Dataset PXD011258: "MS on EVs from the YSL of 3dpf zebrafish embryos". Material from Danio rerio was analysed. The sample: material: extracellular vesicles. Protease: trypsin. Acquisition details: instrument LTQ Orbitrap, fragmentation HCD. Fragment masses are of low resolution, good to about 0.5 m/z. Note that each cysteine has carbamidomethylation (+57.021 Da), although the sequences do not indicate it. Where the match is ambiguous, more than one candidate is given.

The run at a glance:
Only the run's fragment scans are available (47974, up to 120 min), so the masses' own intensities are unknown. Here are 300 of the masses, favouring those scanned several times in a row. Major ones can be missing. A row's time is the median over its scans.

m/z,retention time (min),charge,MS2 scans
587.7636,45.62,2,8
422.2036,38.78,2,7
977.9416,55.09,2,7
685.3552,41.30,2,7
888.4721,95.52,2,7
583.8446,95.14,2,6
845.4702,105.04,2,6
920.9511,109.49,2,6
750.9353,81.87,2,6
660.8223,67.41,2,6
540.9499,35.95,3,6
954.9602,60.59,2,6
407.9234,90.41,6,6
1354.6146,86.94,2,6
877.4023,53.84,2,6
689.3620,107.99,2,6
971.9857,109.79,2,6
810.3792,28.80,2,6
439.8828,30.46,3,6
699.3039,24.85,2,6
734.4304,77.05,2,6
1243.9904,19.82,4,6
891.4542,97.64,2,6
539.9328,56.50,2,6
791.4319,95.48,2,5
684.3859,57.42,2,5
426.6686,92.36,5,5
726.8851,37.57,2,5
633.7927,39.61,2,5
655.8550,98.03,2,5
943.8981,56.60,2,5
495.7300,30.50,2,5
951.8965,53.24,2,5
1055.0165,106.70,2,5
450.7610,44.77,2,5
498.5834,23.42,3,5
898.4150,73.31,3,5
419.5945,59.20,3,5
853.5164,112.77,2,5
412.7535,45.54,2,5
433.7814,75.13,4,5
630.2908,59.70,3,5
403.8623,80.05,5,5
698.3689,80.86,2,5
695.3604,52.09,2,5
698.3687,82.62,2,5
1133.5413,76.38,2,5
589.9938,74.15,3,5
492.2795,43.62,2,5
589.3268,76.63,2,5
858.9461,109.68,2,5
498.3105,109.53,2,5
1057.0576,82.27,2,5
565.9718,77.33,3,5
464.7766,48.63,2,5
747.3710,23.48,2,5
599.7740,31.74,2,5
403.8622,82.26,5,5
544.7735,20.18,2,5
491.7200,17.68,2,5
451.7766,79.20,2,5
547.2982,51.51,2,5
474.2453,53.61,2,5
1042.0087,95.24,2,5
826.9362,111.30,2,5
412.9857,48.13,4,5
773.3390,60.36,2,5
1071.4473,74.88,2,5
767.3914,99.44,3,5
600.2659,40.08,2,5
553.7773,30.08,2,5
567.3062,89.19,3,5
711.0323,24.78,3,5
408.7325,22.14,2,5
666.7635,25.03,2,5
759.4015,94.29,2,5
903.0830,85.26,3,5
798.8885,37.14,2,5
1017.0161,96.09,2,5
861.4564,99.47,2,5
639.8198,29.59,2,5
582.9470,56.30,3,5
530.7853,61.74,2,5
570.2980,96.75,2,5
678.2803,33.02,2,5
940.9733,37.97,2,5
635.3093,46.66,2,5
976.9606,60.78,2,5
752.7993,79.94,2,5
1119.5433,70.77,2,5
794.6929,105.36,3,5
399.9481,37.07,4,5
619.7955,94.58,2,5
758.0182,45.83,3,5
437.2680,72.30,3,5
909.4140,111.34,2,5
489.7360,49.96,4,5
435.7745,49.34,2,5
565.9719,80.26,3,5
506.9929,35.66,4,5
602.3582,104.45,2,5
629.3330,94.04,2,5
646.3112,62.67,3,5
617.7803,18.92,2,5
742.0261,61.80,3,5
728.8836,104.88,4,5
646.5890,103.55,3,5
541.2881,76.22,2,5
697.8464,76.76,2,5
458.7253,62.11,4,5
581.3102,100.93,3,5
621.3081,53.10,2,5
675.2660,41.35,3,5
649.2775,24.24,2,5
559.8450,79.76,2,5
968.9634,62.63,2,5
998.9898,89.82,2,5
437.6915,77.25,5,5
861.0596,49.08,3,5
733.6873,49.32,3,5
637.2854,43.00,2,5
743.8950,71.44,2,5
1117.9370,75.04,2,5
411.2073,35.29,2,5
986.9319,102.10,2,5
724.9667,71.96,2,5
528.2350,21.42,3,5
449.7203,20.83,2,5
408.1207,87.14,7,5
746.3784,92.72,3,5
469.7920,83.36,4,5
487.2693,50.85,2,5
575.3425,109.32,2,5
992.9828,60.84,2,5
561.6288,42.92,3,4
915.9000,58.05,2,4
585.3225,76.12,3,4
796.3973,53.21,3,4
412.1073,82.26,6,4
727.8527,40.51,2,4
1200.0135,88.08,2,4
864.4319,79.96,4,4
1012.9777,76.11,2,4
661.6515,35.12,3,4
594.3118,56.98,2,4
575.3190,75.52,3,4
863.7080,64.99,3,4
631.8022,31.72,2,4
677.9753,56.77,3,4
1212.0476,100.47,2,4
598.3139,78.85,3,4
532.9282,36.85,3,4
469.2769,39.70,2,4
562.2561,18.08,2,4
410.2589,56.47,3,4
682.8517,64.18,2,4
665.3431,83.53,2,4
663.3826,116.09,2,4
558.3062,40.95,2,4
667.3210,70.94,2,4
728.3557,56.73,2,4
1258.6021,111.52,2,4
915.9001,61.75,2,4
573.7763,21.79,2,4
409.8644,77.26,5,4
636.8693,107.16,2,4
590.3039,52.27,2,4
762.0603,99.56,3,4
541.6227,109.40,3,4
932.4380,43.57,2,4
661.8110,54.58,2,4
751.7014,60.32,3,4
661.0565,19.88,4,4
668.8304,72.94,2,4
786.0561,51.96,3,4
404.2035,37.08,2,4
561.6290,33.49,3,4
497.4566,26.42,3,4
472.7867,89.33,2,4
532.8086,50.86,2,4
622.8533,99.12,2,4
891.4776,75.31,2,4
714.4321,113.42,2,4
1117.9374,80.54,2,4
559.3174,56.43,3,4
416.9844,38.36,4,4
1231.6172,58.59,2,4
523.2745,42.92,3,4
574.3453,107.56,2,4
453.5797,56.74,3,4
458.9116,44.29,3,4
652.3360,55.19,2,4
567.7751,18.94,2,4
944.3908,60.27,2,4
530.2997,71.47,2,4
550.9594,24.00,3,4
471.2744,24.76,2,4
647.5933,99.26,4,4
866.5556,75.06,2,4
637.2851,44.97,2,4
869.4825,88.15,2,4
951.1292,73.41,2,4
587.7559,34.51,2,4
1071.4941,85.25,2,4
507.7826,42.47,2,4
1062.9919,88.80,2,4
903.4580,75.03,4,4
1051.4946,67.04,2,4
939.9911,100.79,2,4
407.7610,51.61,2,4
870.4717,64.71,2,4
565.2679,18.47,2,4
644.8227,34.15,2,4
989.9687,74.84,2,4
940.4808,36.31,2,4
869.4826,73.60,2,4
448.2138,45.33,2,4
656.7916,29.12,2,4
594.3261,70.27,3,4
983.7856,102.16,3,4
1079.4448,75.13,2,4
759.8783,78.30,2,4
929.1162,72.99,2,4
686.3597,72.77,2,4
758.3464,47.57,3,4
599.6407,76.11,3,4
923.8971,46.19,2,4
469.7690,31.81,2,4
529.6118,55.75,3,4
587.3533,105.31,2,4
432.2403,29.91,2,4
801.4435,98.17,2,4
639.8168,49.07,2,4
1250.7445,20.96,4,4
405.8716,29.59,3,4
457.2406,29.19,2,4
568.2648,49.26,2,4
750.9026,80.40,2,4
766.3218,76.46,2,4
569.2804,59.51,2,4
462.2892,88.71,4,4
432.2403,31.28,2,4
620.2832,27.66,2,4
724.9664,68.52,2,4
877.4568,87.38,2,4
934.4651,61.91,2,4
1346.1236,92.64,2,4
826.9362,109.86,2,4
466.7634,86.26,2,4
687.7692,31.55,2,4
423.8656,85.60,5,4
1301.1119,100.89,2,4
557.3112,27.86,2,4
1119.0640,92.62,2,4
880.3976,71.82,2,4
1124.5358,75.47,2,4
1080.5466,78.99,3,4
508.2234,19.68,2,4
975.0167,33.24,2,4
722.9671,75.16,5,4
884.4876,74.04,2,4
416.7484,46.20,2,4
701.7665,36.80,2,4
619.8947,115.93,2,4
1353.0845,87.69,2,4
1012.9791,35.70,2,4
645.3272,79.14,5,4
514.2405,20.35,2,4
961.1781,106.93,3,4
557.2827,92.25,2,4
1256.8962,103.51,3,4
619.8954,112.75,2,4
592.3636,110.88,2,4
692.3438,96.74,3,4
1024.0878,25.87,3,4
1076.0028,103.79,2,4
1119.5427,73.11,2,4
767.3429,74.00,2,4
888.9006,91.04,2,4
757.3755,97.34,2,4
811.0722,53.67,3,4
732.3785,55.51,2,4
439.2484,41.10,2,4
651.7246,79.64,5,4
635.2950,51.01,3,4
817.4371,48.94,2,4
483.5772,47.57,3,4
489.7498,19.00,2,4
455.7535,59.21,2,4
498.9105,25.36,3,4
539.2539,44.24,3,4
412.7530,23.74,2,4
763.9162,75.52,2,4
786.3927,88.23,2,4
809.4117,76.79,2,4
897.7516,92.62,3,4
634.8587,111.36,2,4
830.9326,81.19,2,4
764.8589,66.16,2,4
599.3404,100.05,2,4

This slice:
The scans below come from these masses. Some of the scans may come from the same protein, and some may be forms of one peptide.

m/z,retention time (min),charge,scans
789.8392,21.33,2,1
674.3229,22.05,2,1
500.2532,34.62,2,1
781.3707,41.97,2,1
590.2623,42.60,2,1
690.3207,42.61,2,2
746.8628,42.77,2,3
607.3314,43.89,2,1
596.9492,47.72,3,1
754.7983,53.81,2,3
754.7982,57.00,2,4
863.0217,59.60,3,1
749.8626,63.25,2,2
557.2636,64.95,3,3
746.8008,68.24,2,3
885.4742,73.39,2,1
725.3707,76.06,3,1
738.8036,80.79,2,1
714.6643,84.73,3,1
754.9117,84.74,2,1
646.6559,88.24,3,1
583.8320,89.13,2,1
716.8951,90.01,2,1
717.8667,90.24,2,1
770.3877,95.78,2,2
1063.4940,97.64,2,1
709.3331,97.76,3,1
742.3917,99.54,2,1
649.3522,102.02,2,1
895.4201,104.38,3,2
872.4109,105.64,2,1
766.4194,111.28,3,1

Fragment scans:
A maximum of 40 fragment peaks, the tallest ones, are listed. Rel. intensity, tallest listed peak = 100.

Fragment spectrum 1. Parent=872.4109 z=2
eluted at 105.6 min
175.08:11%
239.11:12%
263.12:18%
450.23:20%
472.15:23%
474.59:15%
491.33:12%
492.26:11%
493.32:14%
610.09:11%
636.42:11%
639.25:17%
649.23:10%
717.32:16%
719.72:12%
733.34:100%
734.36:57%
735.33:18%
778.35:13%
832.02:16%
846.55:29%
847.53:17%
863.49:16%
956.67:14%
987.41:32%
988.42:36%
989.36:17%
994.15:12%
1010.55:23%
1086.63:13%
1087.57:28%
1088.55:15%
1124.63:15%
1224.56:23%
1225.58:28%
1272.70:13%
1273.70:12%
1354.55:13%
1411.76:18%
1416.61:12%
Fragment matches:
| m/z | ion |
|---|---|
| 175.08 | y1 |
| 263.12 | b2 |
| 450.23 | y3 |
| 636.42 | y4 |
| 717.32 | b7-H2O |
| 733.34 | y5 |
| 734.36 | y5 isotope |
| 735.33 | b7 |
| 846.55 | y6 |
| 847.53 | y6 isotope |
| 863.49 | precursor-H2O++ |
| 1224.56 | y9 |
Shortlist: {"FDAGETNYLPWQFR": "confident, 99%"}
From: Myogenesis-regulating glycosidase (myorg, A0AC58IAA0)

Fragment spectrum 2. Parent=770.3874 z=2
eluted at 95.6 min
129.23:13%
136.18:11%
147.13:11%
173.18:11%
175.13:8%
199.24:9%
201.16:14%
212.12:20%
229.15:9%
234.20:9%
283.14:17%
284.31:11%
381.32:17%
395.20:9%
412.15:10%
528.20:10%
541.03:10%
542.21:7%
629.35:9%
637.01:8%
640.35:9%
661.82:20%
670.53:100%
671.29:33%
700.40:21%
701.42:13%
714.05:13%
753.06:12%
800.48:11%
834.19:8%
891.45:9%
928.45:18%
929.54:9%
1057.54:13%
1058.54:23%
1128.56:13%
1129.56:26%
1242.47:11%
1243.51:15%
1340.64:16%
Fragment matches:
| m/z | ion |
|---|---|
| 147.13 | y1 |
| 173.18 | a2 |
| 201.16 | b2 |
| 234.20 | y2 |
| 381.32 | y3 |
| 395.20 | b4-NH3 |
| 412.15 | b4 |
| 528.20 | y4 |
| 629.35 | y5 |
| 670.53 | y12++ |
| 700.40 | y6 |
| 714.05 | y13++ |
| 928.45 | y8 |
| 929.54 | y8 isotope |
| 1057.54 | y9 |
| 1128.56 | y10 |
| 1242.47 | y11 |
Shortlist: {"LSPNAEEVATFFSK": "confident, 99%"}
From: DNA topoisomerase I (top1a, Q1ED17)

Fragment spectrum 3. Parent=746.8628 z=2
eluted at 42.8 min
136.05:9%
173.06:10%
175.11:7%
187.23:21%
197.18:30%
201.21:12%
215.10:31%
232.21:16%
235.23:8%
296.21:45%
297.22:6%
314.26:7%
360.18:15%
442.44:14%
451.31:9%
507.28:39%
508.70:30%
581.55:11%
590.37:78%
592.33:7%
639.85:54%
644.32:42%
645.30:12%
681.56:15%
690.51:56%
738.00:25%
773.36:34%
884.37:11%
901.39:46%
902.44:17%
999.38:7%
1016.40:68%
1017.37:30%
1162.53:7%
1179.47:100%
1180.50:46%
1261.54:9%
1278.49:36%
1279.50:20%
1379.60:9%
Fragment matches:
| m/z | ion |
|---|---|
| 136.05 | immonium Y |
| 175.11 | y1 |
| 187.23 | a2 |
| 197.18 | b2-H2O |
| 215.10 | b2 |
| 232.21 | y2 |
| 296.21 | b3-H2O |
| 314.26 | b3 |
| 360.18 | y3 |
| 442.44 | y7-H2O++ |
| 451.31 | y7++ |
| 507.28 | y4 |
| 508.70 | y8++ |
| 590.37 | y9++ |
| 592.33 | b5 |
| 639.85 | y10++ |
| 644.32 | y5 |
| 645.30 | y5 isotope |
| 681.56 | y11-H2O++ |
| 690.51 | y11++ |
| 738.00 | precursor-H2O++ |
| 773.36 | y6 |
| 884.37 | y7-NH3 |
| 901.39 | y7 |
| 902.44 | y7 isotope |
| 999.38 | y8-NH3 |
| 1016.40 | y8 |
| 1017.37 | y8 isotope |
| 1162.53 | y9-NH3 |
| 1179.47 | y9 |
| 1180.50 | y9 isotope |
| 1261.54 | b10 |
| 1278.49 | y10 |
| 1279.50 | y10 isotope |
| 1379.60 | y11 |
Shortlist: {"ITVYDQEHFQGR": "confident, 99%"}
From: Crystallin, beta A1b (cryba1b, Q6DGY4)

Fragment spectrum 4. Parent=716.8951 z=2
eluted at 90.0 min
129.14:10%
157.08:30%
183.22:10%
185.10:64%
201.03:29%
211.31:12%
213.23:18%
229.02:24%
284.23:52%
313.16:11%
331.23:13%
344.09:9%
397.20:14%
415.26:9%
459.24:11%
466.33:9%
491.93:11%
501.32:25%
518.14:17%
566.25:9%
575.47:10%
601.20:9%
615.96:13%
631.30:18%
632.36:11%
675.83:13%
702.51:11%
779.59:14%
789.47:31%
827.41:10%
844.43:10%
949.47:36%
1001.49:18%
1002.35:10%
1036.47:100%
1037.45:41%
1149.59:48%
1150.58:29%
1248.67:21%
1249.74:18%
Fragment matches:
| m/z | ion |
|---|---|
| 157.08 | a2 |
| 185.10 | b2 |
| 284.23 | b3 |
| 397.20 | b4 |
| 466.33 | b5-H2O |
| 501.32 | y4-NH3 |
| 518.14 | y4 |
| 566.25 | y10-H2O++ |
| 575.47 | y10++ |
| 615.96 | y11-H2O++ |
| 631.30 | y5 |
| 702.51 | y6 |
| 789.47 | y7 |
| 949.47 | y8 |
| 1036.47 | y9 |
| 1037.45 | y9 isotope |
| 1149.59 | y10 |
| 1150.58 | y10 isotope |
| 1248.67 | y11 |
| 1249.74 | y11 isotope |
Shortlist: {"AIVLSCSALETLR": "confident, 99%"}
From: Reticulon (rtn2a, A0A8M2B4B6)

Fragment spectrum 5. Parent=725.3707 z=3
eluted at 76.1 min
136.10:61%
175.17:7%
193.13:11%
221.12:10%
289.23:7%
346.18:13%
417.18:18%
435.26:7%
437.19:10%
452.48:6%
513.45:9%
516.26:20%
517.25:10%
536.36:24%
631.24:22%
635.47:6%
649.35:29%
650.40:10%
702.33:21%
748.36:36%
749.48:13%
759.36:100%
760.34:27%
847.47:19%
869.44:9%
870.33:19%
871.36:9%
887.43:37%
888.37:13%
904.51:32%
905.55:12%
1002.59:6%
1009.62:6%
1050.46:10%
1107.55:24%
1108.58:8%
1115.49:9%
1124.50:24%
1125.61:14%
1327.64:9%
Fragment matches:
| m/z | ion |
|---|---|
| 136.10 | immonium Y |
| 175.17 | y1 |
| 289.23 | y2 |
| 346.18 | y3 |
| 417.18 | y4 |
| 435.26 | y9-H2O++ |
| 437.19 | b4 |
| 516.26 | y5 |
| 536.36 | b5 |
| 631.24 | y6 |
| 635.47 | b12-H2O++ |
| 649.35 | b6 |
| 650.40 | b6 isotope |
| 702.33 | y7 |
| 748.36 | b7 |
| 749.48 | b7 isotope |
| 759.36 | y8 |
| 760.34 | y8 isotope |
| 847.47 | b8 |
| 869.44 | y17++ or y9-H2O |
| 870.33 | y9-NH3 or b17-H2O++ |
| 887.43 | y9 |
| 888.37 | y9 isotope |
| 904.51 | b9 |
| 905.55 | b9 isotope |
| 1050.46 | y10 |
| 1107.55 | y11 |
| 1108.58 | y11 isotope |
| 1124.50 | b11 |
| 1125.61 | b11 isotope |
| 1327.64 | y13 |
Shortlist: {"LDHAVLVVGYGYQGADVAGNR": "confident, 99%"}
From: Uncharacterized protein LOC564835 precursor (si:dkey-269i1.4, A0A8M1NEU9)

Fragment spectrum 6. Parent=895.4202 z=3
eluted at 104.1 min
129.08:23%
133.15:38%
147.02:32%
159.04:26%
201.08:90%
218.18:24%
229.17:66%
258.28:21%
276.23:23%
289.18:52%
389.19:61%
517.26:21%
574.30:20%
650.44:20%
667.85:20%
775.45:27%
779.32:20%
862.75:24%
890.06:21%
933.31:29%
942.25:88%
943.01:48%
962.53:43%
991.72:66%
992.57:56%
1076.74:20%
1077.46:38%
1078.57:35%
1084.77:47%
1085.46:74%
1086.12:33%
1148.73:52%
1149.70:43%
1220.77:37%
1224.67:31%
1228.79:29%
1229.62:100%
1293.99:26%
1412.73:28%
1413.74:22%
Fragment matches:
| m/z | ion |
|---|---|
| 129.08 | y1-H2O |
| 147.02 | y1 |
| 159.04 | immonium W |
| 201.08 | a2 |
| 229.17 | b2 |
| 276.23 | y2 |
| 389.19 | b3 or y3 |
| 517.26 | b5 |
| 775.45 | y13++ |
| 862.75 | y22+++ |
| 933.31 | y16-H2O++ or y16-NH3++ |
| 942.25 | y16++ |
| 962.53 | y8 |
| 991.72 | y17++ |
| 1077.46 | y9 |
| 1084.77 | y18++ |
| 1148.73 | y20++ or b20++ |
| 1224.67 | y10 |
| 1228.79 | y21++ |
| 1412.73 | y12 |
| 1413.74 | y12 isotope |
Shortlist: {"VECGAWVGFEHSTFN(+0.98)GQQFILEK": "probable, 90%"}
From: Crystallin, beta A1b (cryba1b, Q6DGY4)

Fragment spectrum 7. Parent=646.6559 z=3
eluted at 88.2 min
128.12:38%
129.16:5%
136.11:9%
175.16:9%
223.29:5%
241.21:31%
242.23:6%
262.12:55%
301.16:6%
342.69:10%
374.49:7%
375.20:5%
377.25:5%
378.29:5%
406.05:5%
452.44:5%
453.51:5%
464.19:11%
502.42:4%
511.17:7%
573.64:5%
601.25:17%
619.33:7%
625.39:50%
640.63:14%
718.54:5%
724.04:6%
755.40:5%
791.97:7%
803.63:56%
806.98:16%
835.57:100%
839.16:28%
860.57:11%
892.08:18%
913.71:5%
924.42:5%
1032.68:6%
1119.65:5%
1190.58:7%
Fragment matches:
| m/z | ion |
|---|---|
| 128.12 | a1 |
| 136.11 | immonium Y |
| 175.16 | y1 |
| 241.21 | a2 |
| 262.12 | y2 |
| 301.16 | y5++ |
| 377.25 | y3 |
| 464.19 | y4 |
| 601.25 | y5 |
| 718.54 | y12++ |
| 791.97 | y13++ |
| 835.57 | y14++ |
| 839.16 | b14++ |
| 892.08 | y15++ |
| 1032.68 | b8 |
| 1119.65 | b9 |
| 1190.58 | b10 |
Shortlist: {"(+42.01)-LISFRPIYSAM(+15.99)HSDSR": "probable, 85%", "none of these": "unlikely, 15%"}
From: Crystallin, beta A1b (cryba1b, Q6DGY4)

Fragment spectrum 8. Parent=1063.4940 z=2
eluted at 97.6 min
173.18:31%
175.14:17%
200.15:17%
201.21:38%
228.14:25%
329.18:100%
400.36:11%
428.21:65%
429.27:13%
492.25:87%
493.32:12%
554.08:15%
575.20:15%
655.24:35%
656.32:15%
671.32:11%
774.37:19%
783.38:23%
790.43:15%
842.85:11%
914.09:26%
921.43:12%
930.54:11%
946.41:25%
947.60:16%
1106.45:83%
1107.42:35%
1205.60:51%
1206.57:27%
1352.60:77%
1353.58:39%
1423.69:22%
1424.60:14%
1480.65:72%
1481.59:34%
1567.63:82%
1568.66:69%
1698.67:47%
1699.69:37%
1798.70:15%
Fragment matches:
| m/z | ion |
|---|---|
| 173.18 | a2 |
| 175.14 | y1 |
| 201.21 | b2 |
| 329.18 | b3 |
| 400.36 | a4 |
| 428.21 | b4 |
| 429.27 | b4 isotope |
| 492.25 | y4 |
| 493.32 | y4 isotope |
| 655.24 | y5 |
| 656.32 | y5 isotope |
| 774.37 | b8 |
| 783.38 | y6 |
| 921.43 | b9 |
| 946.41 | y7 |
| 947.60 | y7 isotope |
| 1106.45 | y8 |
| 1107.42 | y8 isotope |
| 1205.60 | y9 |
| 1206.57 | y9 isotope |
| 1352.60 | y10 |
| 1353.58 | y10 isotope |
| 1423.69 | y11 |
| 1424.60 | y11 isotope |
| 1480.65 | y12 |
| 1481.59 | y12 isotope |
| 1567.63 | y13 |
| 1568.66 | y13 isotope |
| 1698.67 | y14 |
| 1699.69 | y14 isotope |
Shortlist: {"SIQVMSGAFVCYQYPGYR": "confident, 99%"}
From: Crystallin, beta A1b (cryba1b, Q6DGY4)

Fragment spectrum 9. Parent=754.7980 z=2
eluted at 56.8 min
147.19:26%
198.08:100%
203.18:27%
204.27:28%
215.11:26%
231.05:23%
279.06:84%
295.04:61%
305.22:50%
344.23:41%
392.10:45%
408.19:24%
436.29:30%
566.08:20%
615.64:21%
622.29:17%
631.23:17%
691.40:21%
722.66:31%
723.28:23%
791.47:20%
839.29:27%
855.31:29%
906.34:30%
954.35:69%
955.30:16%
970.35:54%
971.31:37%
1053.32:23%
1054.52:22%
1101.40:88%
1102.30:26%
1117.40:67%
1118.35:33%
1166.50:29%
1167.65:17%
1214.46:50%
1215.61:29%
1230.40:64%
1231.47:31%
Fragment matches:
| m/z | ion |
|---|---|
| 147.19 | y1 |
| 204.27 | y2 |
| 279.06 | b2 |
| 305.22 | y3 |
| 392.10 | b3 |
| 566.08 | y5 |
| 615.64 | y10++ |
| 855.31 | y7 |
| 970.35 | y8 |
| 971.31 | y8 isotope |
| 1117.40 | y9 |
| 1118.35 | y9 isotope |
| 1230.40 | y10 |
| 1231.47 | y10 isotope |
Shortlist: {"M(+15.99)MLFDCENM(+15.99)TGK": "possible, 55%", "MM(+15.99)LFDCENM(+15.99)TGK": "unlikely, 35%", "M(+15.99)M(+15.99)LFDCENMTGK": "unlikely, 5%"}
Same sequence; the site is what is uncertain.
From: Crystallin, beta A1b (cryba1b, Q6DGY4)

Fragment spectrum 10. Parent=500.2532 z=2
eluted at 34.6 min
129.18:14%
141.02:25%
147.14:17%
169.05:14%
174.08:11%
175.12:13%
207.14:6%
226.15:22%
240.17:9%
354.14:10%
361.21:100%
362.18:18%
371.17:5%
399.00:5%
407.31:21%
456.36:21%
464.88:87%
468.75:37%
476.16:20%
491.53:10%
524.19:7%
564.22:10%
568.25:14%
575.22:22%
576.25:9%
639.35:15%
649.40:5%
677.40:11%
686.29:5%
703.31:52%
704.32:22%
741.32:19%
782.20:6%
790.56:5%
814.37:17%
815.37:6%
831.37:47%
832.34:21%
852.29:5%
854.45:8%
Fragment matches:
| m/z | ion |
|---|---|
| 141.02 | a2 |
| 169.05 | b2 |
| 175.12 | y1 |
| 361.21 | y2 |
| 362.18 | y2 isotope |
| 407.31 | y6-H2O++ or b4-H2O |
| 464.88 | y7++ |
| 476.16 | y3 |
| 491.53 | precursor-H2O++ |
| 524.19 | b5 |
| 575.22 | y4 |
| 576.25 | y4 isotope |
| 639.35 | b6 |
| 686.29 | y5-NH3 |
| 703.31 | y5 |
| 704.32 | y5 isotope |
| 814.37 | y6-NH3 |
| 815.37 | y6-NH3 isotope |
| 831.37 | y6 |
| 832.34 | y6 isotope |
Shortlist: {"APQQVDWR": "confident, 99%"}
From: Uncharacterized protein LOC564835 precursor (si:dkey-269i1.4, A0A8M1NEU9)

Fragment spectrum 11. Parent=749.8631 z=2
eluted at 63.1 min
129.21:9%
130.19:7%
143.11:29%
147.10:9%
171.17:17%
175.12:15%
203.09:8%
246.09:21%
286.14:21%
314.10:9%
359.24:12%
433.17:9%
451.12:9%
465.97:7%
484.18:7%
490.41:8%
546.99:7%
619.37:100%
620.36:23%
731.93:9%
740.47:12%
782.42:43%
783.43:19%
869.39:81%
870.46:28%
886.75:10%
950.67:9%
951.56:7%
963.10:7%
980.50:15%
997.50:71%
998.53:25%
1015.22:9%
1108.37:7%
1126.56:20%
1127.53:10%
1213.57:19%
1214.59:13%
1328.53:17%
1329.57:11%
Fragment matches:
| m/z | ion |
|---|---|
| 143.11 | a2 |
| 171.17 | b2 |
| 175.12 | y1 |
| 246.09 | y2 |
| 286.14 | b3 |
| 359.24 | y3 |
| 484.18 | b5-H2O |
| 490.41 | y8-H2O++ |
| 619.37 | y5 |
| 620.36 | y5 isotope |
| 782.42 | y6 |
| 783.43 | y6 isotope |
| 869.39 | y7 |
| 870.46 | y7 isotope |
| 980.50 | y8-NH3 |
| 997.50 | y8 |
| 998.53 | y8 isotope |
| 1126.56 | y9 |
| 1127.53 | y9 isotope |
| 1213.57 | y10 |
| 1214.59 | y10 isotope |
| 1328.53 | y11 |
| 1329.57 | y11 isotope |
Shortlist: {"GLDSEQSYPYLAR": "confident, 99%"}
From: Uncharacterized protein LOC564835 precursor (si:dkey-269i1.4, A0A8M1NEU9)

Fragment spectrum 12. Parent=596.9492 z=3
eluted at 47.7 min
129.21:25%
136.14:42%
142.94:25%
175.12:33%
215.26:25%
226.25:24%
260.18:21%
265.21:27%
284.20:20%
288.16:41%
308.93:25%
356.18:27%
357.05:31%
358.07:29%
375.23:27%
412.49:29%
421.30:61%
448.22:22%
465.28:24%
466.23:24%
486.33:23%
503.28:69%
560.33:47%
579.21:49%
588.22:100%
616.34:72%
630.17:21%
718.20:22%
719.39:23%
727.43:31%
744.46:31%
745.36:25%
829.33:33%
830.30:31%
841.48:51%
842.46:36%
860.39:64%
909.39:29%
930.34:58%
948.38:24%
Fragment matches:
| m/z | ion |
|---|---|
| 136.14 | immonium Y |
| 175.12 | y1 |
| 265.21 | a2 |
| 288.16 | y2 |
| 308.93 | y5++ |
| 375.23 | y3 |
| 421.30 | y7++ |
| 486.33 | y4-NH3 |
| 503.28 | y4 |
| 616.34 | y5 |
| 718.20 | b6 |
| 727.43 | y6-NH3 |
| 744.46 | y6 |
| 829.33 | b7-H2O |
| 841.48 | y7 |
| 930.34 | b8-H2O |
| 948.38 | b8 |
Shortlist: {"EYGCHAQ(+0.98)TPQIQSIR": "probable, 85%", "none of these": "unlikely, 15%"}
From: Crystallin, beta A1b (cryba1b, Q6DGY4)

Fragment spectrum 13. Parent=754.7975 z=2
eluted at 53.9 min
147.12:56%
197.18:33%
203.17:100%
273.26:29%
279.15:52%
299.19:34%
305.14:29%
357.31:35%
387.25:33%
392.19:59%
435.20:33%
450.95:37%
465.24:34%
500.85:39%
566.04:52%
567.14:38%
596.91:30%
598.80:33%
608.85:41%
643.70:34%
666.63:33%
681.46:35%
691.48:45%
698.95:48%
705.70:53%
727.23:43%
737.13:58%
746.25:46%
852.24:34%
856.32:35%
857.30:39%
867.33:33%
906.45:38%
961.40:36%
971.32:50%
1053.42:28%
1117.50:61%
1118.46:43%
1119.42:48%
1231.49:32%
Fragment matches:
| m/z | ion |
|---|---|
| 147.12 | y1 |
| 279.15 | b2 |
| 305.14 | y3 |
| 392.19 | b3 |
| 681.46 | y11++ |
| 1117.50 | y9 |
| 1118.46 | y9 isotope |
Shortlist: {"M(+15.99)MLFDCENM(+15.99)TGK": "probable, 85%", "MM(+15.99)LFDCENM(+15.99)TGK": "unlikely, 15%"}
Same sequence; the site is what is uncertain.
From: Crystallin, beta A1b (cryba1b, Q6DGY4)

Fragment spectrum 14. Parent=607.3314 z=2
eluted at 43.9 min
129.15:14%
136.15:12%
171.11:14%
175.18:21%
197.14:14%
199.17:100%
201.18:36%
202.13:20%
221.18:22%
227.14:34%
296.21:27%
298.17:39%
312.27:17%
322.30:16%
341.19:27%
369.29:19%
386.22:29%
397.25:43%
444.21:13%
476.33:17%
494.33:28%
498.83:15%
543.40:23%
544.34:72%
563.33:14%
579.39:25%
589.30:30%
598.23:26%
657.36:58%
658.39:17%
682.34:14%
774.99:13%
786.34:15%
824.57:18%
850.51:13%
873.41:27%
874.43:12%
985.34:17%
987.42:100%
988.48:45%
Fragment matches:
| m/z | ion |
|---|---|
| 175.18 | y1 |
| 199.17 | a2 |
| 227.14 | b2 |
| 341.19 | b3 |
| 386.22 | y3 |
| 494.33 | y9++ |
| 544.34 | y5 |
| 598.23 | precursor-H2O++ |
| 657.36 | y6 |
| 658.39 | y6 isotope |
| 786.34 | y7 |
| 873.41 | y8 |
| 874.43 | y8 isotope |
| 987.42 | y9 |
| 988.48 | y9 isotope |
Shortlist: {"LINSELGTPNR": "confident, 99%"}
From: Heparan-alpha-glucosaminide N-acetyltransferase (hgsnat, F1Q893)

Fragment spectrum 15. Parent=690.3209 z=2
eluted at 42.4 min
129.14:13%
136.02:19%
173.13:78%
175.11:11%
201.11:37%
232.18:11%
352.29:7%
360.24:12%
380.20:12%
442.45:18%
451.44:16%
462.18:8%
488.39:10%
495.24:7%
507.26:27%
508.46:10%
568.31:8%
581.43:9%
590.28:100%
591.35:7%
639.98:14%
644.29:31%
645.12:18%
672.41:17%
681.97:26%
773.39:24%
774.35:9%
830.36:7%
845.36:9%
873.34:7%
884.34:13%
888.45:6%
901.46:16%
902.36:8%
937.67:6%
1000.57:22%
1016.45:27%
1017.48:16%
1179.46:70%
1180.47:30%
Relative to scan 3, this peptide measures about 113.08 Da lighter. Shared peaks include scan 3's y4, y5, y6, y7, y7++, y8, y9 and y10++. Moved by the same mass: that scan's b3 to 201.11 (b2 here).
Fragment matches:
| m/z | ion |
|---|---|
| 136.02 | immonium Y |
| 173.13 | a2 |
| 175.11 | y1 |
| 201.11 | b2 |
| 232.18 | y2 |
| 360.24 | y3 |
| 442.45 | y7-H2O++ |
| 451.44 | y7++ |
| 462.18 | b4-NH3 |
| 507.26 | y4 |
| 581.43 | y9-H2O++ |
| 590.28 | y9++ or b5-NH3 |
| 639.98 | y10++ |
| 644.29 | y5 |
| 773.39 | y6 |
| 774.35 | y6 isotope |
| 845.36 | a7 |
| 873.34 | b7 |
| 884.34 | y7-NH3 |
| 901.46 | y7 |
| 902.36 | y7 isotope |
| 1016.45 | y8 |
| 1017.48 | y8 isotope |
| 1179.46 | y9 |
| 1180.47 | y9 isotope |
Shortlist: {"TVYDQEHFQGR": "confident, 99%"}
From: Crystallin, beta A1b (cryba1b, Q6DGY4)

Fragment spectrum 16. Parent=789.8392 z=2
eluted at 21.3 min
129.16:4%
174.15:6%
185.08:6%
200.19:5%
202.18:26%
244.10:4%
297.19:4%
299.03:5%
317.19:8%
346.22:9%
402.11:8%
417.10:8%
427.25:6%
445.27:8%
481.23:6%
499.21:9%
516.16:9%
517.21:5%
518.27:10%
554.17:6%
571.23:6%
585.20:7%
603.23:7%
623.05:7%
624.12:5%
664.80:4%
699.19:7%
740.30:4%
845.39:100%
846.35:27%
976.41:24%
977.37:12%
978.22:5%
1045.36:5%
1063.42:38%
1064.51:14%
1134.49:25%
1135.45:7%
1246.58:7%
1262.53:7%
Fragment matches:
| m/z | ion |
|---|---|
| 129.16 | y1-H2O |
| 174.15 | a2 |
| 185.08 | b2-NH3 |
| 202.18 | b2 |
| 299.03 | b3-H2O |
| 317.19 | b3 |
| 346.22 | y3 |
| 427.25 | b4-H2O |
| 445.27 | b4 |
| 499.21 | b5-NH3 |
| 516.16 | b5 |
| 518.27 | y5 |
| 585.20 | b6-H2O |
| 603.23 | b6 |
| 845.39 | y8 |
| 846.35 | y8 isotope |
| 976.41 | y9 |
| 977.37 | y9 isotope |
| 1045.36 | y10-H2O |
| 1063.42 | y10 |
| 1064.51 | y10 isotope |
| 1134.49 | y11 |
| 1135.45 | y11 isotope |
| 1262.53 | y12 |
Shortlist: {"NSDQASMPDDTAAQK": "confident, 99%"}
From: Myosin-9a isoform X1 (myh9a, A0A8M2BD16)

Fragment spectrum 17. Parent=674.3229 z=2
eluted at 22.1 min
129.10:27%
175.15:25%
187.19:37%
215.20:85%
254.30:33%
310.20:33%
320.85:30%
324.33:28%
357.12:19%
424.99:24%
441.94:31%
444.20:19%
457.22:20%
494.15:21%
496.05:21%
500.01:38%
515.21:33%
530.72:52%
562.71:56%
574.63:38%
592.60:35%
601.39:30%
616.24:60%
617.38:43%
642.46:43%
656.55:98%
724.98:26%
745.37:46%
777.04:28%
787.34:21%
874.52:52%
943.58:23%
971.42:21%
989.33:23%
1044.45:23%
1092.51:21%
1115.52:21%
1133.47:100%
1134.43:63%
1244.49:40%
Fragment matches:
| m/z | ion |
|---|---|
| 175.15 | y1 |
| 187.19 | a2 |
| 215.20 | b2 |
| 254.30 | b3-H2O or y2-H2O |
| 444.20 | y4 |
| 515.21 | y5 |
| 616.24 | y6 |
| 745.37 | y7 |
| 874.52 | y8 |
| 971.42 | y9-H2O |
| 989.33 | y9 |
| 1115.52 | y11-H2O |
| 1133.47 | y11 |
| 1134.43 | y11 isotope |
Shortlist: {"LTGSDEETATAPR": "confident, 99%"}
From: Nuclear pore complex protein Nup160 (nup160, A0AB32TC69)

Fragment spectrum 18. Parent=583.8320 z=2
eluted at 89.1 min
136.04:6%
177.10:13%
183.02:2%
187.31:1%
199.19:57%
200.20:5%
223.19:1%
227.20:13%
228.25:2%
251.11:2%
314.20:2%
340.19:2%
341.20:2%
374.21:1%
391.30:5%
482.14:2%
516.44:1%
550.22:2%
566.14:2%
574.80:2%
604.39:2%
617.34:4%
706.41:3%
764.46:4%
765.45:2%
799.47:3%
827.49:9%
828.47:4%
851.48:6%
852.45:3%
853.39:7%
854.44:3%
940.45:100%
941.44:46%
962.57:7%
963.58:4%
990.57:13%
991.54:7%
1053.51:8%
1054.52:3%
Fragment matches:
| m/z | ion |
|---|---|
| 136.04 | immonium Y |
| 177.10 | y2 |
| 199.19 | a2 |
| 227.20 | b2 |
| 314.20 | b3 |
| 340.19 | y3 |
| 574.80 | precursor-H2O++ |
| 617.34 | b5 |
| 706.41 | y6 |
| 799.47 | a7 |
| 827.49 | b7 |
| 828.47 | b7 isotope |
| 853.39 | y7 |
| 854.44 | y7 isotope |
| 940.45 | y8 |
| 941.44 | y8 isotope |
| 962.57 | a8 |
| 990.57 | b8 |
| 991.54 | b8 isotope |
| 1053.51 | y9 |
| 1054.52 | y9 isotope |
Shortlist: {"LISFRPIYSA": "confident, 99%"}
From: Crystallin, beta A1b (cryba1b, Q6DGY4)

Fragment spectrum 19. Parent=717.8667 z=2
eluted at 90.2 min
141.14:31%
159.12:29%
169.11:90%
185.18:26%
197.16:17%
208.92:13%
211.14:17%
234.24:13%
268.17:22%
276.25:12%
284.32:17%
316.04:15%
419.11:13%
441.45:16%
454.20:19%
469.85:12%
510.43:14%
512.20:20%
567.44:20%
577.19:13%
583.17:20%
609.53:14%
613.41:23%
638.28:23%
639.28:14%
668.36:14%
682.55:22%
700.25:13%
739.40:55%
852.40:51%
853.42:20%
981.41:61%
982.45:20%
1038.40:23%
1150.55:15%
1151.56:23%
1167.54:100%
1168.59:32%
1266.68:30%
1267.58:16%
Fragment matches:
| m/z | ion |
|---|---|
| 141.14 | a2 |
| 159.12 | immonium W |
| 169.11 | b2 |
| 234.24 | y2 |
| 268.17 | b3 |
| 454.20 | b4 |
| 583.17 | b5 |
| 638.28 | y6 |
| 668.36 | a6 |
| 682.55 | y12++ |
| 739.40 | y7 |
| 852.40 | y8 |
| 853.42 | y8 isotope |
| 981.41 | y9 |
| 982.45 | y9 isotope |
| 1150.55 | y10-NH3 |
| 1167.54 | y10 |
| 1168.59 | y10 isotope |
| 1266.68 | y11 |
| 1267.58 | y11 isotope |
Shortlist: {"APVWEITGAEFSK": "confident, 99%"}
From: DNA ligase 3 isoform X1 (lig3, A0AC58JJX5)

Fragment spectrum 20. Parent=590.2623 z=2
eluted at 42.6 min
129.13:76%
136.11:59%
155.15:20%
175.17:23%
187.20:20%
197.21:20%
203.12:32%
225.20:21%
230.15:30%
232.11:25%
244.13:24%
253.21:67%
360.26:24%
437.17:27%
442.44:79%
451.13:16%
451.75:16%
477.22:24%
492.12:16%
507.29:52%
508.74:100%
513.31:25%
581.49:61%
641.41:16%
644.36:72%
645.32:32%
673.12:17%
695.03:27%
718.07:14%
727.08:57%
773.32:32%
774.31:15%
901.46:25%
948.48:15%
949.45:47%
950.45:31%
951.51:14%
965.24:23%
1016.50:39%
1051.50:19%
Compared with scan 15, the neutral mass is about 200.12 Da lighter. Shared peaks include that scan's y1, y2, y3, y4, y5, y6, y7 and y8.
Fragment matches:
| m/z | ion |
|---|---|
| 175.17 | y1 |
| 232.11 | y2 |
| 360.26 | y3 |
| 507.29 | y4 |
| 508.74 | y8++ |
| 581.49 | precursor-H2O++ |
| 644.36 | y5 |
| 645.32 | y5 isotope |
| 773.32 | y6 |
| 774.31 | y6 isotope |
| 901.46 | y7 |
| 948.48 | b7 |
| 1016.50 | y8 |
Shortlist: {"YDQEHFQGR": "confident, 99%"}
From: Crystallin, beta A1b (cryba1b, Q6DGY4)

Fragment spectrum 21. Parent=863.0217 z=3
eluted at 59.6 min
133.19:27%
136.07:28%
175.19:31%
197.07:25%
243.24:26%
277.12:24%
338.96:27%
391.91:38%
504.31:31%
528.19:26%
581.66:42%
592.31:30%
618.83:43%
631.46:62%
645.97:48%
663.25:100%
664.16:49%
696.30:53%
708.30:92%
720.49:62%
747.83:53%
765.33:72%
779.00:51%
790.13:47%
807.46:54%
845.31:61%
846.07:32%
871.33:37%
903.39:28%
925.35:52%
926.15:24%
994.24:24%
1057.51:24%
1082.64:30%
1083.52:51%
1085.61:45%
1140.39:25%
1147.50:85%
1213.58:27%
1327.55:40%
Fragment matches:
| m/z | ion |
|---|---|
| 136.07 | immonium Y |
| 175.19 | y1 |
| 504.31 | y4 |
| 708.30 | y6 |
| 765.33 | b6 |
| 871.33 | y7 |
| 925.35 | b7 |
| 926.15 | b7 isotope |
| 1057.51 | a8 |
| 1147.50 | y9 |
| 1213.58 | b9 |
| 1327.55 | b10 |
Shortlist: {"RCEFTACCQNIM(+15.99)EYGM(+15.99)ETVR": "confident, 99%"}
From: Crystallin, beta A1b (cryba1b, Q6DGY4)

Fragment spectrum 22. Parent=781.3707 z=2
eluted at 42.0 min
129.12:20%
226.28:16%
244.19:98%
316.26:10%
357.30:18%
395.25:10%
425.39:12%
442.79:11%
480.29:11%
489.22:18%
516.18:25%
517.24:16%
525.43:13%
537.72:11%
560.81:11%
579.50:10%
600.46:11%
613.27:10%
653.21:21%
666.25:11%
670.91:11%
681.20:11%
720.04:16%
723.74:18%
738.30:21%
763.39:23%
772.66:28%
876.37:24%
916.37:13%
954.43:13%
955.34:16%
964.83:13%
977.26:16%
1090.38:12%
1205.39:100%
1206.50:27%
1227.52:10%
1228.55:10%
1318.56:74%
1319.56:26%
Fragment matches:
| m/z | ion |
|---|---|
| 129.12 | a1 or y1-H2O |
| 226.28 | y2-H2O |
| 244.19 | y2 |
| 357.30 | y3 |
| 489.22 | b9++ |
| 516.18 | b4 |
| 772.66 | precursor-H2O++ |
| 876.37 | b8 |
| 977.26 | b9 |
| 1090.38 | b10 |
| 1205.39 | b11 |
| 1206.50 | b11 isotope |
| 1318.56 | b12 |
| 1319.56 | b12 isotope |
Shortlist: {"REDDGTSDTIDIPK": "probable, 90%"}
From: Catenin delta-1 isoform X1 (ctnnd1, A0A8M9Q686)

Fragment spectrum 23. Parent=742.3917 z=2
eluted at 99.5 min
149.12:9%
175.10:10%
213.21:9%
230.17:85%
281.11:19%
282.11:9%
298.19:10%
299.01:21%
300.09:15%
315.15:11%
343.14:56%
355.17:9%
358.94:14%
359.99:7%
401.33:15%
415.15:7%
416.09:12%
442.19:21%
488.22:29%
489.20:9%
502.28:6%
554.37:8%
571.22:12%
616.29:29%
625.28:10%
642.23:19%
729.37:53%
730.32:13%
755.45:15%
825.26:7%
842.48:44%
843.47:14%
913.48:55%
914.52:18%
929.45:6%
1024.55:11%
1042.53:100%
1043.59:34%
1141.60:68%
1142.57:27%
Fragment matches:
| m/z | ion |
|---|---|
| 175.10 | y1 |
| 230.17 | b2 |
| 315.15 | a3 |
| 343.14 | b3 |
| 401.33 | y3 |
| 442.19 | b4 |
| 488.22 | y4 |
| 489.20 | y4 isotope |
| 554.37 | b5-NH3 |
| 571.22 | b5 |
| 616.29 | y5 |
| 625.28 | b6-NH3 |
| 642.23 | b6 |
| 729.37 | y6 |
| 730.32 | y6 isotope |
| 755.45 | b7 |
| 842.48 | y7 |
| 843.47 | y7 isotope |
| 913.48 | y8 |
| 914.52 | y8 isotope |
| 1024.55 | y9-H2O |
| 1042.53 | y9 |
| 1043.59 | y9 isotope |
| 1141.60 | y10 |
| 1142.57 | y10 isotope |
Shortlist: {"DNIVEAIIQSPER": "confident, 99%"}
From: Importin-7 (ipo7, Q6NYN3)

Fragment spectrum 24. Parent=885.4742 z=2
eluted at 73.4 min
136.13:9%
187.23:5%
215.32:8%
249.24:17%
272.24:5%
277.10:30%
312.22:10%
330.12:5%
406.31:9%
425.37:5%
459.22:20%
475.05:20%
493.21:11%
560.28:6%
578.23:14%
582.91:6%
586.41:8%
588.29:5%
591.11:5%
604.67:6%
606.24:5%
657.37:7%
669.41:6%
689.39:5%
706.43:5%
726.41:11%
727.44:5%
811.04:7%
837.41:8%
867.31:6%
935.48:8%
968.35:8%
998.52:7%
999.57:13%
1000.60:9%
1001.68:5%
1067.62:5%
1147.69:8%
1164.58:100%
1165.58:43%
Fragment matches:
| m/z | ion |
|---|---|
| 249.24 | a2 |
| 277.10 | b2 |
| 406.31 | b3 |
| 459.22 | y4 |
| 475.05 | b4-H2O |
| 493.21 | b4 |
| 578.23 | a5 |
| 582.91 | y11++ |
| 588.29 | b5-H2O |
| 606.24 | b5 |
| 669.41 | y6 |
| 726.41 | y7 |
| 727.44 | y7 isotope |
| 837.41 | y8-NH3 |
| 968.35 | y9 |
| 1067.62 | y10 |
| 1164.58 | y11 |
| 1165.58 | y11 isotope |
Shortlist: {"YLESIPVNQGPLPSQK": "confident, 99%"}
From: Catenin delta-1 isoform X1 (ctnnd1, A0A8M9Q686)

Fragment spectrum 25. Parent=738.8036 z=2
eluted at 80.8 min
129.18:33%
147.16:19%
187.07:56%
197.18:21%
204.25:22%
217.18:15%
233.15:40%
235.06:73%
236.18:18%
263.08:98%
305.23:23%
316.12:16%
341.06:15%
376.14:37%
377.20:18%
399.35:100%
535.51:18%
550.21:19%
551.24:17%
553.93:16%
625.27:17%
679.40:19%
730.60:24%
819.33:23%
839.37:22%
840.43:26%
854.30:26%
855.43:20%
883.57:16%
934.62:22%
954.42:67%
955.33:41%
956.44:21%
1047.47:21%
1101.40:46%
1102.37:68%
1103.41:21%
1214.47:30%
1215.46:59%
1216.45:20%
Fragment matches:
| m/z | ion |
|---|---|
| 129.18 | y1-H2O |
| 147.16 | y1 |
| 187.07 | y2-NH3 |
| 204.25 | y2 |
| 235.06 | a2 |
| 263.08 | b2 |
| 305.23 | y3 |
| 376.14 | b3 |
| 550.21 | y5 |
| 679.40 | y6 |
| 839.37 | y7 |
| 954.42 | y8 |
| 955.33 | y8 isotope |
| 1101.40 | y9 |
| 1214.47 | y10 |
Shortlist: {"MMLFDCENMTGK": "confident, 99%"}
From: Crystallin, beta A1b (cryba1b, Q6DGY4)

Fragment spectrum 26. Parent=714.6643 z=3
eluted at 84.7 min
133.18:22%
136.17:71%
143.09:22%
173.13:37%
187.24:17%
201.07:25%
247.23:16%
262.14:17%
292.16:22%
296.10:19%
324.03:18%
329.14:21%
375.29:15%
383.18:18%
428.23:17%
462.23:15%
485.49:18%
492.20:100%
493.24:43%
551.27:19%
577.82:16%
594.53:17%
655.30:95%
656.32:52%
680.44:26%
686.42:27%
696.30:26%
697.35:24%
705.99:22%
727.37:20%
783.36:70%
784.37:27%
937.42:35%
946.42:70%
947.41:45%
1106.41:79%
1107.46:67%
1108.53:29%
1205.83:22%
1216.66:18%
Relative to scan 8, this peptide measures about 16.00 Da heavier. The peaks in common include scan 8's b2, b3, b4, y4, y5, y6, y7 and y8. Shifted by that mass: scan 8's b9 to 937.42.
Fragment matches:
| m/z | ion |
|---|---|
| 136.17 | immonium Y |
| 173.13 | a2 |
| 201.07 | b2 |
| 329.14 | b3 |
| 428.23 | b4 |
| 492.20 | y4 |
| 493.24 | y4 isotope |
| 655.30 | y5 |
| 656.32 | y5 isotope |
| 680.44 | b12++ |
| 783.36 | y6 |
| 937.42 | b9 |
| 946.42 | y7 |
| 947.41 | y7 isotope |
| 1106.41 | y8 |
| 1107.46 | y8 isotope |
Shortlist: {"SIQVM(+15.99)SGAFVCYQYPGYR": "confident, 99%"}
From: Crystallin, beta A1b (cryba1b, Q6DGY4)

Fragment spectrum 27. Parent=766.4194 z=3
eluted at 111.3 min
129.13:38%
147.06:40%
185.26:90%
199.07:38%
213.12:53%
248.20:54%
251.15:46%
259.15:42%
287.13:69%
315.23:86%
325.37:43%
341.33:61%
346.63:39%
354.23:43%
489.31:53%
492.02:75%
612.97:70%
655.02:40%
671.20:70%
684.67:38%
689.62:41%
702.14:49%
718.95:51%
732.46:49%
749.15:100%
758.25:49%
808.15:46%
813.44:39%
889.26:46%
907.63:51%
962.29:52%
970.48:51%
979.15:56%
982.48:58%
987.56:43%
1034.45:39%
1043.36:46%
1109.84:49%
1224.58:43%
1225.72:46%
Fragment matches:
| m/z | ion |
|---|---|
| 129.13 | y1-H2O |
| 147.06 | y1 |
| 185.26 | a2 |
| 213.12 | b2 |
| 315.23 | y2-H2O |
| 341.33 | b3 |
| 612.97 | y11++ |
| 808.15 | y14++ |
| 979.15 | y17++ |
| 982.48 | y9 |
| 1043.36 | y18++ |
| 1224.58 | y11 |
Shortlist: {"VLQQTLNYINQGIAHAVTWK": "probable, 90%"}
From: Importin-7 (ipo7, Q6NYN3)

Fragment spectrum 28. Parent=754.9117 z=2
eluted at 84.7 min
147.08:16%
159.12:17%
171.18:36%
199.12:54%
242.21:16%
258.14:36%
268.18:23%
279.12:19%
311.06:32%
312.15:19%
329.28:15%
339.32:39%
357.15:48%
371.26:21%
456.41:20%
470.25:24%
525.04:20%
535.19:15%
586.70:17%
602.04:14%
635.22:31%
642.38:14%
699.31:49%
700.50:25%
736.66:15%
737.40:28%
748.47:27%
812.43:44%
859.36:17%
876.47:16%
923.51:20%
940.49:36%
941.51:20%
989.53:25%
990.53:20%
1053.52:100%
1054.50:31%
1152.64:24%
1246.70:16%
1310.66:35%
Fragment matches:
| m/z | ion |
|---|---|
| 147.08 | y1 |
| 171.18 | a2 |
| 199.12 | b2 |
| 258.14 | a3 |
| 268.18 | b3-H2O |
| 329.28 | a4 |
| 339.32 | b4-H2O |
| 357.15 | b4 |
| 456.41 | b5 |
| 642.38 | y5 |
| 699.31 | y6 |
| 700.50 | y6 isotope |
| 812.43 | y7 |
| 923.51 | y8-NH3 |
| 940.49 | y8 |
| 941.51 | y8 isotope |
| 1053.52 | y9 |
| 1054.50 | y9 isotope |
| 1152.64 | y10 |
| 1310.66 | y12 |
Shortlist: {"VVSAVLQLGNM(+15.99)SFK": "confident, 99%"}
From: Myosin-9a isoform X1 (myh9a, A0A8M2BD16)

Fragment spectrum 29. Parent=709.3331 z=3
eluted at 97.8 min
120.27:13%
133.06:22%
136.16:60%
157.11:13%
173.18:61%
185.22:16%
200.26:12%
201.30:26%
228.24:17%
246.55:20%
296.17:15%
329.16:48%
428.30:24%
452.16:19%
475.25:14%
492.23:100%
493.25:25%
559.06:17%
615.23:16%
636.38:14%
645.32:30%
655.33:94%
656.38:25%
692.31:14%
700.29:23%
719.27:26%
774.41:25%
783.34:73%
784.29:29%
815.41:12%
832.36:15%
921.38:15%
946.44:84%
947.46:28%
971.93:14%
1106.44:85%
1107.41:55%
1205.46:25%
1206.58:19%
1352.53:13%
Same neutral mass as scan 8, in a different charge state and at about the same time. Recurring here: that scan's b9, y4, y5, y6, y7, y8, y9 and y10.
Fragment matches:
| m/z | ion |
|---|---|
| 136.16 | immonium Y |
| 157.11 | y1-H2O |
| 173.18 | a2 |
| 246.55 | y4++ |
| 329.16 | b3 |
| 428.30 | b4 |
| 452.16 | b9-H2O++ |
| 475.25 | y4-NH3 |
| 492.23 | y4 |
| 493.25 | y4 isotope |
| 655.33 | y5 |
| 656.38 | y5 isotope |
| 774.41 | b8 |
| 783.34 | y6 |
| 921.38 | b9 |
| 946.44 | y7 |
| 947.46 | y7 isotope |
| 1106.44 | y8 |
| 1107.41 | y8 isotope |
| 1205.46 | y9 |
| 1206.58 | y9 isotope |
| 1352.53 | y10 |
Shortlist: {"SIQVMSGAFVCYQYPGYR": "confident, 99%"}
From: Crystallin, beta A1b (cryba1b, Q6DGY4)

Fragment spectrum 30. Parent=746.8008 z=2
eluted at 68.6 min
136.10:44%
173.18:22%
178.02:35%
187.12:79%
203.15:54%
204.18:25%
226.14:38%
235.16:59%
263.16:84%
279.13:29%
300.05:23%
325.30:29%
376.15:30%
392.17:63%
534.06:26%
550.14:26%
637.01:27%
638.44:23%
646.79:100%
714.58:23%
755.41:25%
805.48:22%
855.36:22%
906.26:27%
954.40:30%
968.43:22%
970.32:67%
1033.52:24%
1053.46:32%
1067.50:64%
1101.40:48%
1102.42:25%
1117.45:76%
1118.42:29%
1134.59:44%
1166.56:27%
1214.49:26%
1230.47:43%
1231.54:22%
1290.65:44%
Relative to scan 13, this peptide measures about 15.99 Da lighter. The peaks in common include that scan's y9. Shifted by that mass: scan 13's b2 to 263.16, b3 to 376.15.
Fragment matches:
| m/z | ion |
|---|---|
| 187.12 | y2-NH3 |
| 235.16 | a2 |
| 263.16 | b2 |
| 376.15 | b3 |
| 550.14 | y9-H2O++ |
| 638.44 | b5 |
| 855.36 | y7 |
| 970.32 | y8 |
| 1117.45 | y9 |
| 1118.42 | y9 isotope |
| 1230.47 | y10 |
| 1231.54 | y10 isotope |
Shortlist: {"MMLFDCENM(+15.99)TGK": "probable, 85%", "none of these": "unlikely, 15%"}
From: Crystallin, beta A1b (cryba1b, Q6DGY4)

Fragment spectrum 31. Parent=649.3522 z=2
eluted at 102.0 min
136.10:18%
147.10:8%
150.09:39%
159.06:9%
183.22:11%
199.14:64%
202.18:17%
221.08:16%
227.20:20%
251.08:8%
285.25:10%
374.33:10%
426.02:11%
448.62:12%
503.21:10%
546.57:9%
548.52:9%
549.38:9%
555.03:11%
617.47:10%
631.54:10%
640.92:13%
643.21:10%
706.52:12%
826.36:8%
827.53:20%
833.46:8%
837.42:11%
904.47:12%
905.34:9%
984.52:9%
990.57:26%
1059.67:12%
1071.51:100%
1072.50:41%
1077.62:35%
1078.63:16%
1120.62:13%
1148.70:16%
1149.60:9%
Compared with scan 18, this peptide measures about 131.04 Da heavier. The peaks in common include scan 18's b2, b5, b7 and b8. Moved by the same mass: that scan's y6 to 837.42 (y7 here), y7 to 984.52 (y8 here), y8 to 1071.51 (y9 here).
Fragment matches:
| m/z | ion |
|---|---|
| 136.10 | immonium Y |
| 150.09 | y1 |
| 199.14 | a2 |
| 221.08 | y2 |
| 227.20 | b2 |
| 617.47 | b5 |
| 827.53 | b7 |
| 837.42 | y7 |
| 984.52 | y8 |
| 990.57 | b8 |
| 1059.67 | b9-H2O |
| 1071.51 | y9 |
| 1072.50 | y9 isotope |
| 1077.62 | b9 |
| 1078.63 | b9 isotope |
| 1120.62 | a10 |
| 1148.70 | b10 |
| 1149.60 | b10 isotope |
Shortlist: {"LISFRPIYSAM": "confident, 99%"}
From: Crystallin, beta A1b (cryba1b, Q6DGY4)

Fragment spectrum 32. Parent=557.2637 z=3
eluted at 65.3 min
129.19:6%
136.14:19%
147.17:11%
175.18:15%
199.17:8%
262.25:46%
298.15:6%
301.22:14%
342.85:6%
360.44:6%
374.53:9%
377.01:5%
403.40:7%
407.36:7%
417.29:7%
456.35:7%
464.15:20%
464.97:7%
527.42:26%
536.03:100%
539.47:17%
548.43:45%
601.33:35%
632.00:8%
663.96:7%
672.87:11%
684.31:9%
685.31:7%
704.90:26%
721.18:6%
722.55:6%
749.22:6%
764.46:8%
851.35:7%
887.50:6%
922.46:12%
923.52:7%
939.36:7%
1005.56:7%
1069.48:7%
Compared with scan 7, the neutral mass is about 268.18 Da lighter. Shared peaks include scan 7's y1, y2, y4 and y5. Moved by the same mass, divided by the ion's charge: scan 7's b8 to 764.46 (b6 here), b9 to 851.35 (b7 here), b10 to 922.46 (b8 here), b14++ to 704.90 (b12++ here).
Fragment matches:
| m/z | ion |
|---|---|
| 136.14 | immonium Y |
| 175.18 | y1 |
| 262.25 | y2 |
| 301.22 | b5++ or y5++ |
| 417.29 | b7-H2O++ |
| 464.15 | y4 |
| 464.97 | y4 isotope |
| 601.33 | y5 |
| 704.90 | b12++ |
| 764.46 | b6 |
| 851.35 | b7 |
| 922.46 | b8 |
| 923.52 | b8 isotope |
Shortlist: {"SFRPIYSAM(+15.99)HSDSR": "confident, 98%"}
From: Crystallin, beta A1b (cryba1b, Q6DGY4)

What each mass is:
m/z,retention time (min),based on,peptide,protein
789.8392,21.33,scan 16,NSDQASMPDDTAAQK,myh9a
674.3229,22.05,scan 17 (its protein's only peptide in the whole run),LTGSDEETATAPR,nup160 (rests on one peptide)
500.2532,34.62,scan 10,APQQVDWR,si:dkey-269i1.4
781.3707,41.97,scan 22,REDDGTSDTIDIPK,ctnnd1
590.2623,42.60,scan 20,YDQEHFQGR,cryba1b
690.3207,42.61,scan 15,TVYDQEHFQGR,cryba1b
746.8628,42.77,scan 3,ITVYDQEHFQGR,cryba1b
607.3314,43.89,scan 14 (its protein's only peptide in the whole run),LINSELGTPNR,hgsnat (rests on one peptide)
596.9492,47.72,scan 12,EYGCHAQ(+0.98)TPQIQSIR,cryba1b
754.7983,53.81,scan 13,M(+15.99)MLFDCENM(+15.99)TGK (site uncertain),cryba1b
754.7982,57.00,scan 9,M(+15.99)MLFDCENM(+15.99)TGK (site uncertain),cryba1b
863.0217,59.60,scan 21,RCEFTACCQNIM(+15.99)EYGM(+15.99)ETVR,cryba1b
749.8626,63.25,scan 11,GLDSEQSYPYLAR,si:dkey-269i1.4
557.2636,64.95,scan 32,SFRPIYSAM(+15.99)HSDSR,cryba1b
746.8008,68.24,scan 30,MMLFDCENM(+15.99)TGK,cryba1b
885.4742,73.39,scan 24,YLESIPVNQGPLPSQK,ctnnd1
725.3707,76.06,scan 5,LDHAVLVVGYGYQGADVAGNR,si:dkey-269i1.4
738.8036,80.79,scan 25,MMLFDCENMTGK,cryba1b
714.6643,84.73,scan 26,SIQVM(+15.99)SGAFVCYQYPGYR,cryba1b
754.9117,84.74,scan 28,VVSAVLQLGNM(+15.99)SFK,myh9a
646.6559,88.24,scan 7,(+42.01)-LISFRPIYSAM(+15.99)HSDSR,cryba1b
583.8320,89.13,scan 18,LISFRPIYSA,cryba1b
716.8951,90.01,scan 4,AIVLSCSALETLR,rtn2a
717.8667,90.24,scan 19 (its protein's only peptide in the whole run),APVWEITGAEFSK,lig3 (rests on one peptide)
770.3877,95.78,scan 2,LSPNAEEVATFFSK,top1a
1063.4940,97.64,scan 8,SIQVMSGAFVCYQYPGYR,cryba1b
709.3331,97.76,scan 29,SIQVMSGAFVCYQYPGYR,cryba1b
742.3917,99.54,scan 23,DNIVEAIIQSPER,ipo7
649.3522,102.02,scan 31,LISFRPIYSAM,cryba1b
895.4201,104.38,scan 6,VECGAWVGFEHSTFN(+0.98)GQQFILEK,cryba1b
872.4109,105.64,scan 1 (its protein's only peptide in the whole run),FDAGETNYLPWQFR,myorg (rests on one peptide)
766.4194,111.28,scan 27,VLQQTLNYINQGIAHAVTWK,ipo7

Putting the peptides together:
- Scans 3, 6, 7, 8, 9, 12, 13, 15, 18, 20, 21, 25, 26, 29, 30, 31 and 32: 12 peptides of Crystallin, beta A1b (cryba1b, Q6DGY4). These scans cover residues 16-47, 51-73, 93-120, 143-160 and 180-194 of its 198 residues.
- Scans 5, 10 and 11: 3 peptides of Uncharacterized protein LOC564835 precursor (si:dkey-269i1.4, A0A8M1NEU9). These scans cover residues 115-122, 196-208 and 277-297 of its 336 residues.
- Scans 16 and 28: 2 peptides of Myosin-9a isoform X1 (myh9a, A0A8M2BD16). These scans cover residues 347-360 and 364-378 of its 1961 residues.
- Scans 22 and 24: 2 peptides of Catenin delta-1 isoform X1 (ctnnd1, A0A8M9Q686). These scans cover residues 591-606 and 625-638 of its 950 residues.
- Scans 23 and 27: 2 peptides of Importin-7 (ipo7, Q6NYN3). These scans cover residues 93-105 and 321-340 of its 1039 residues.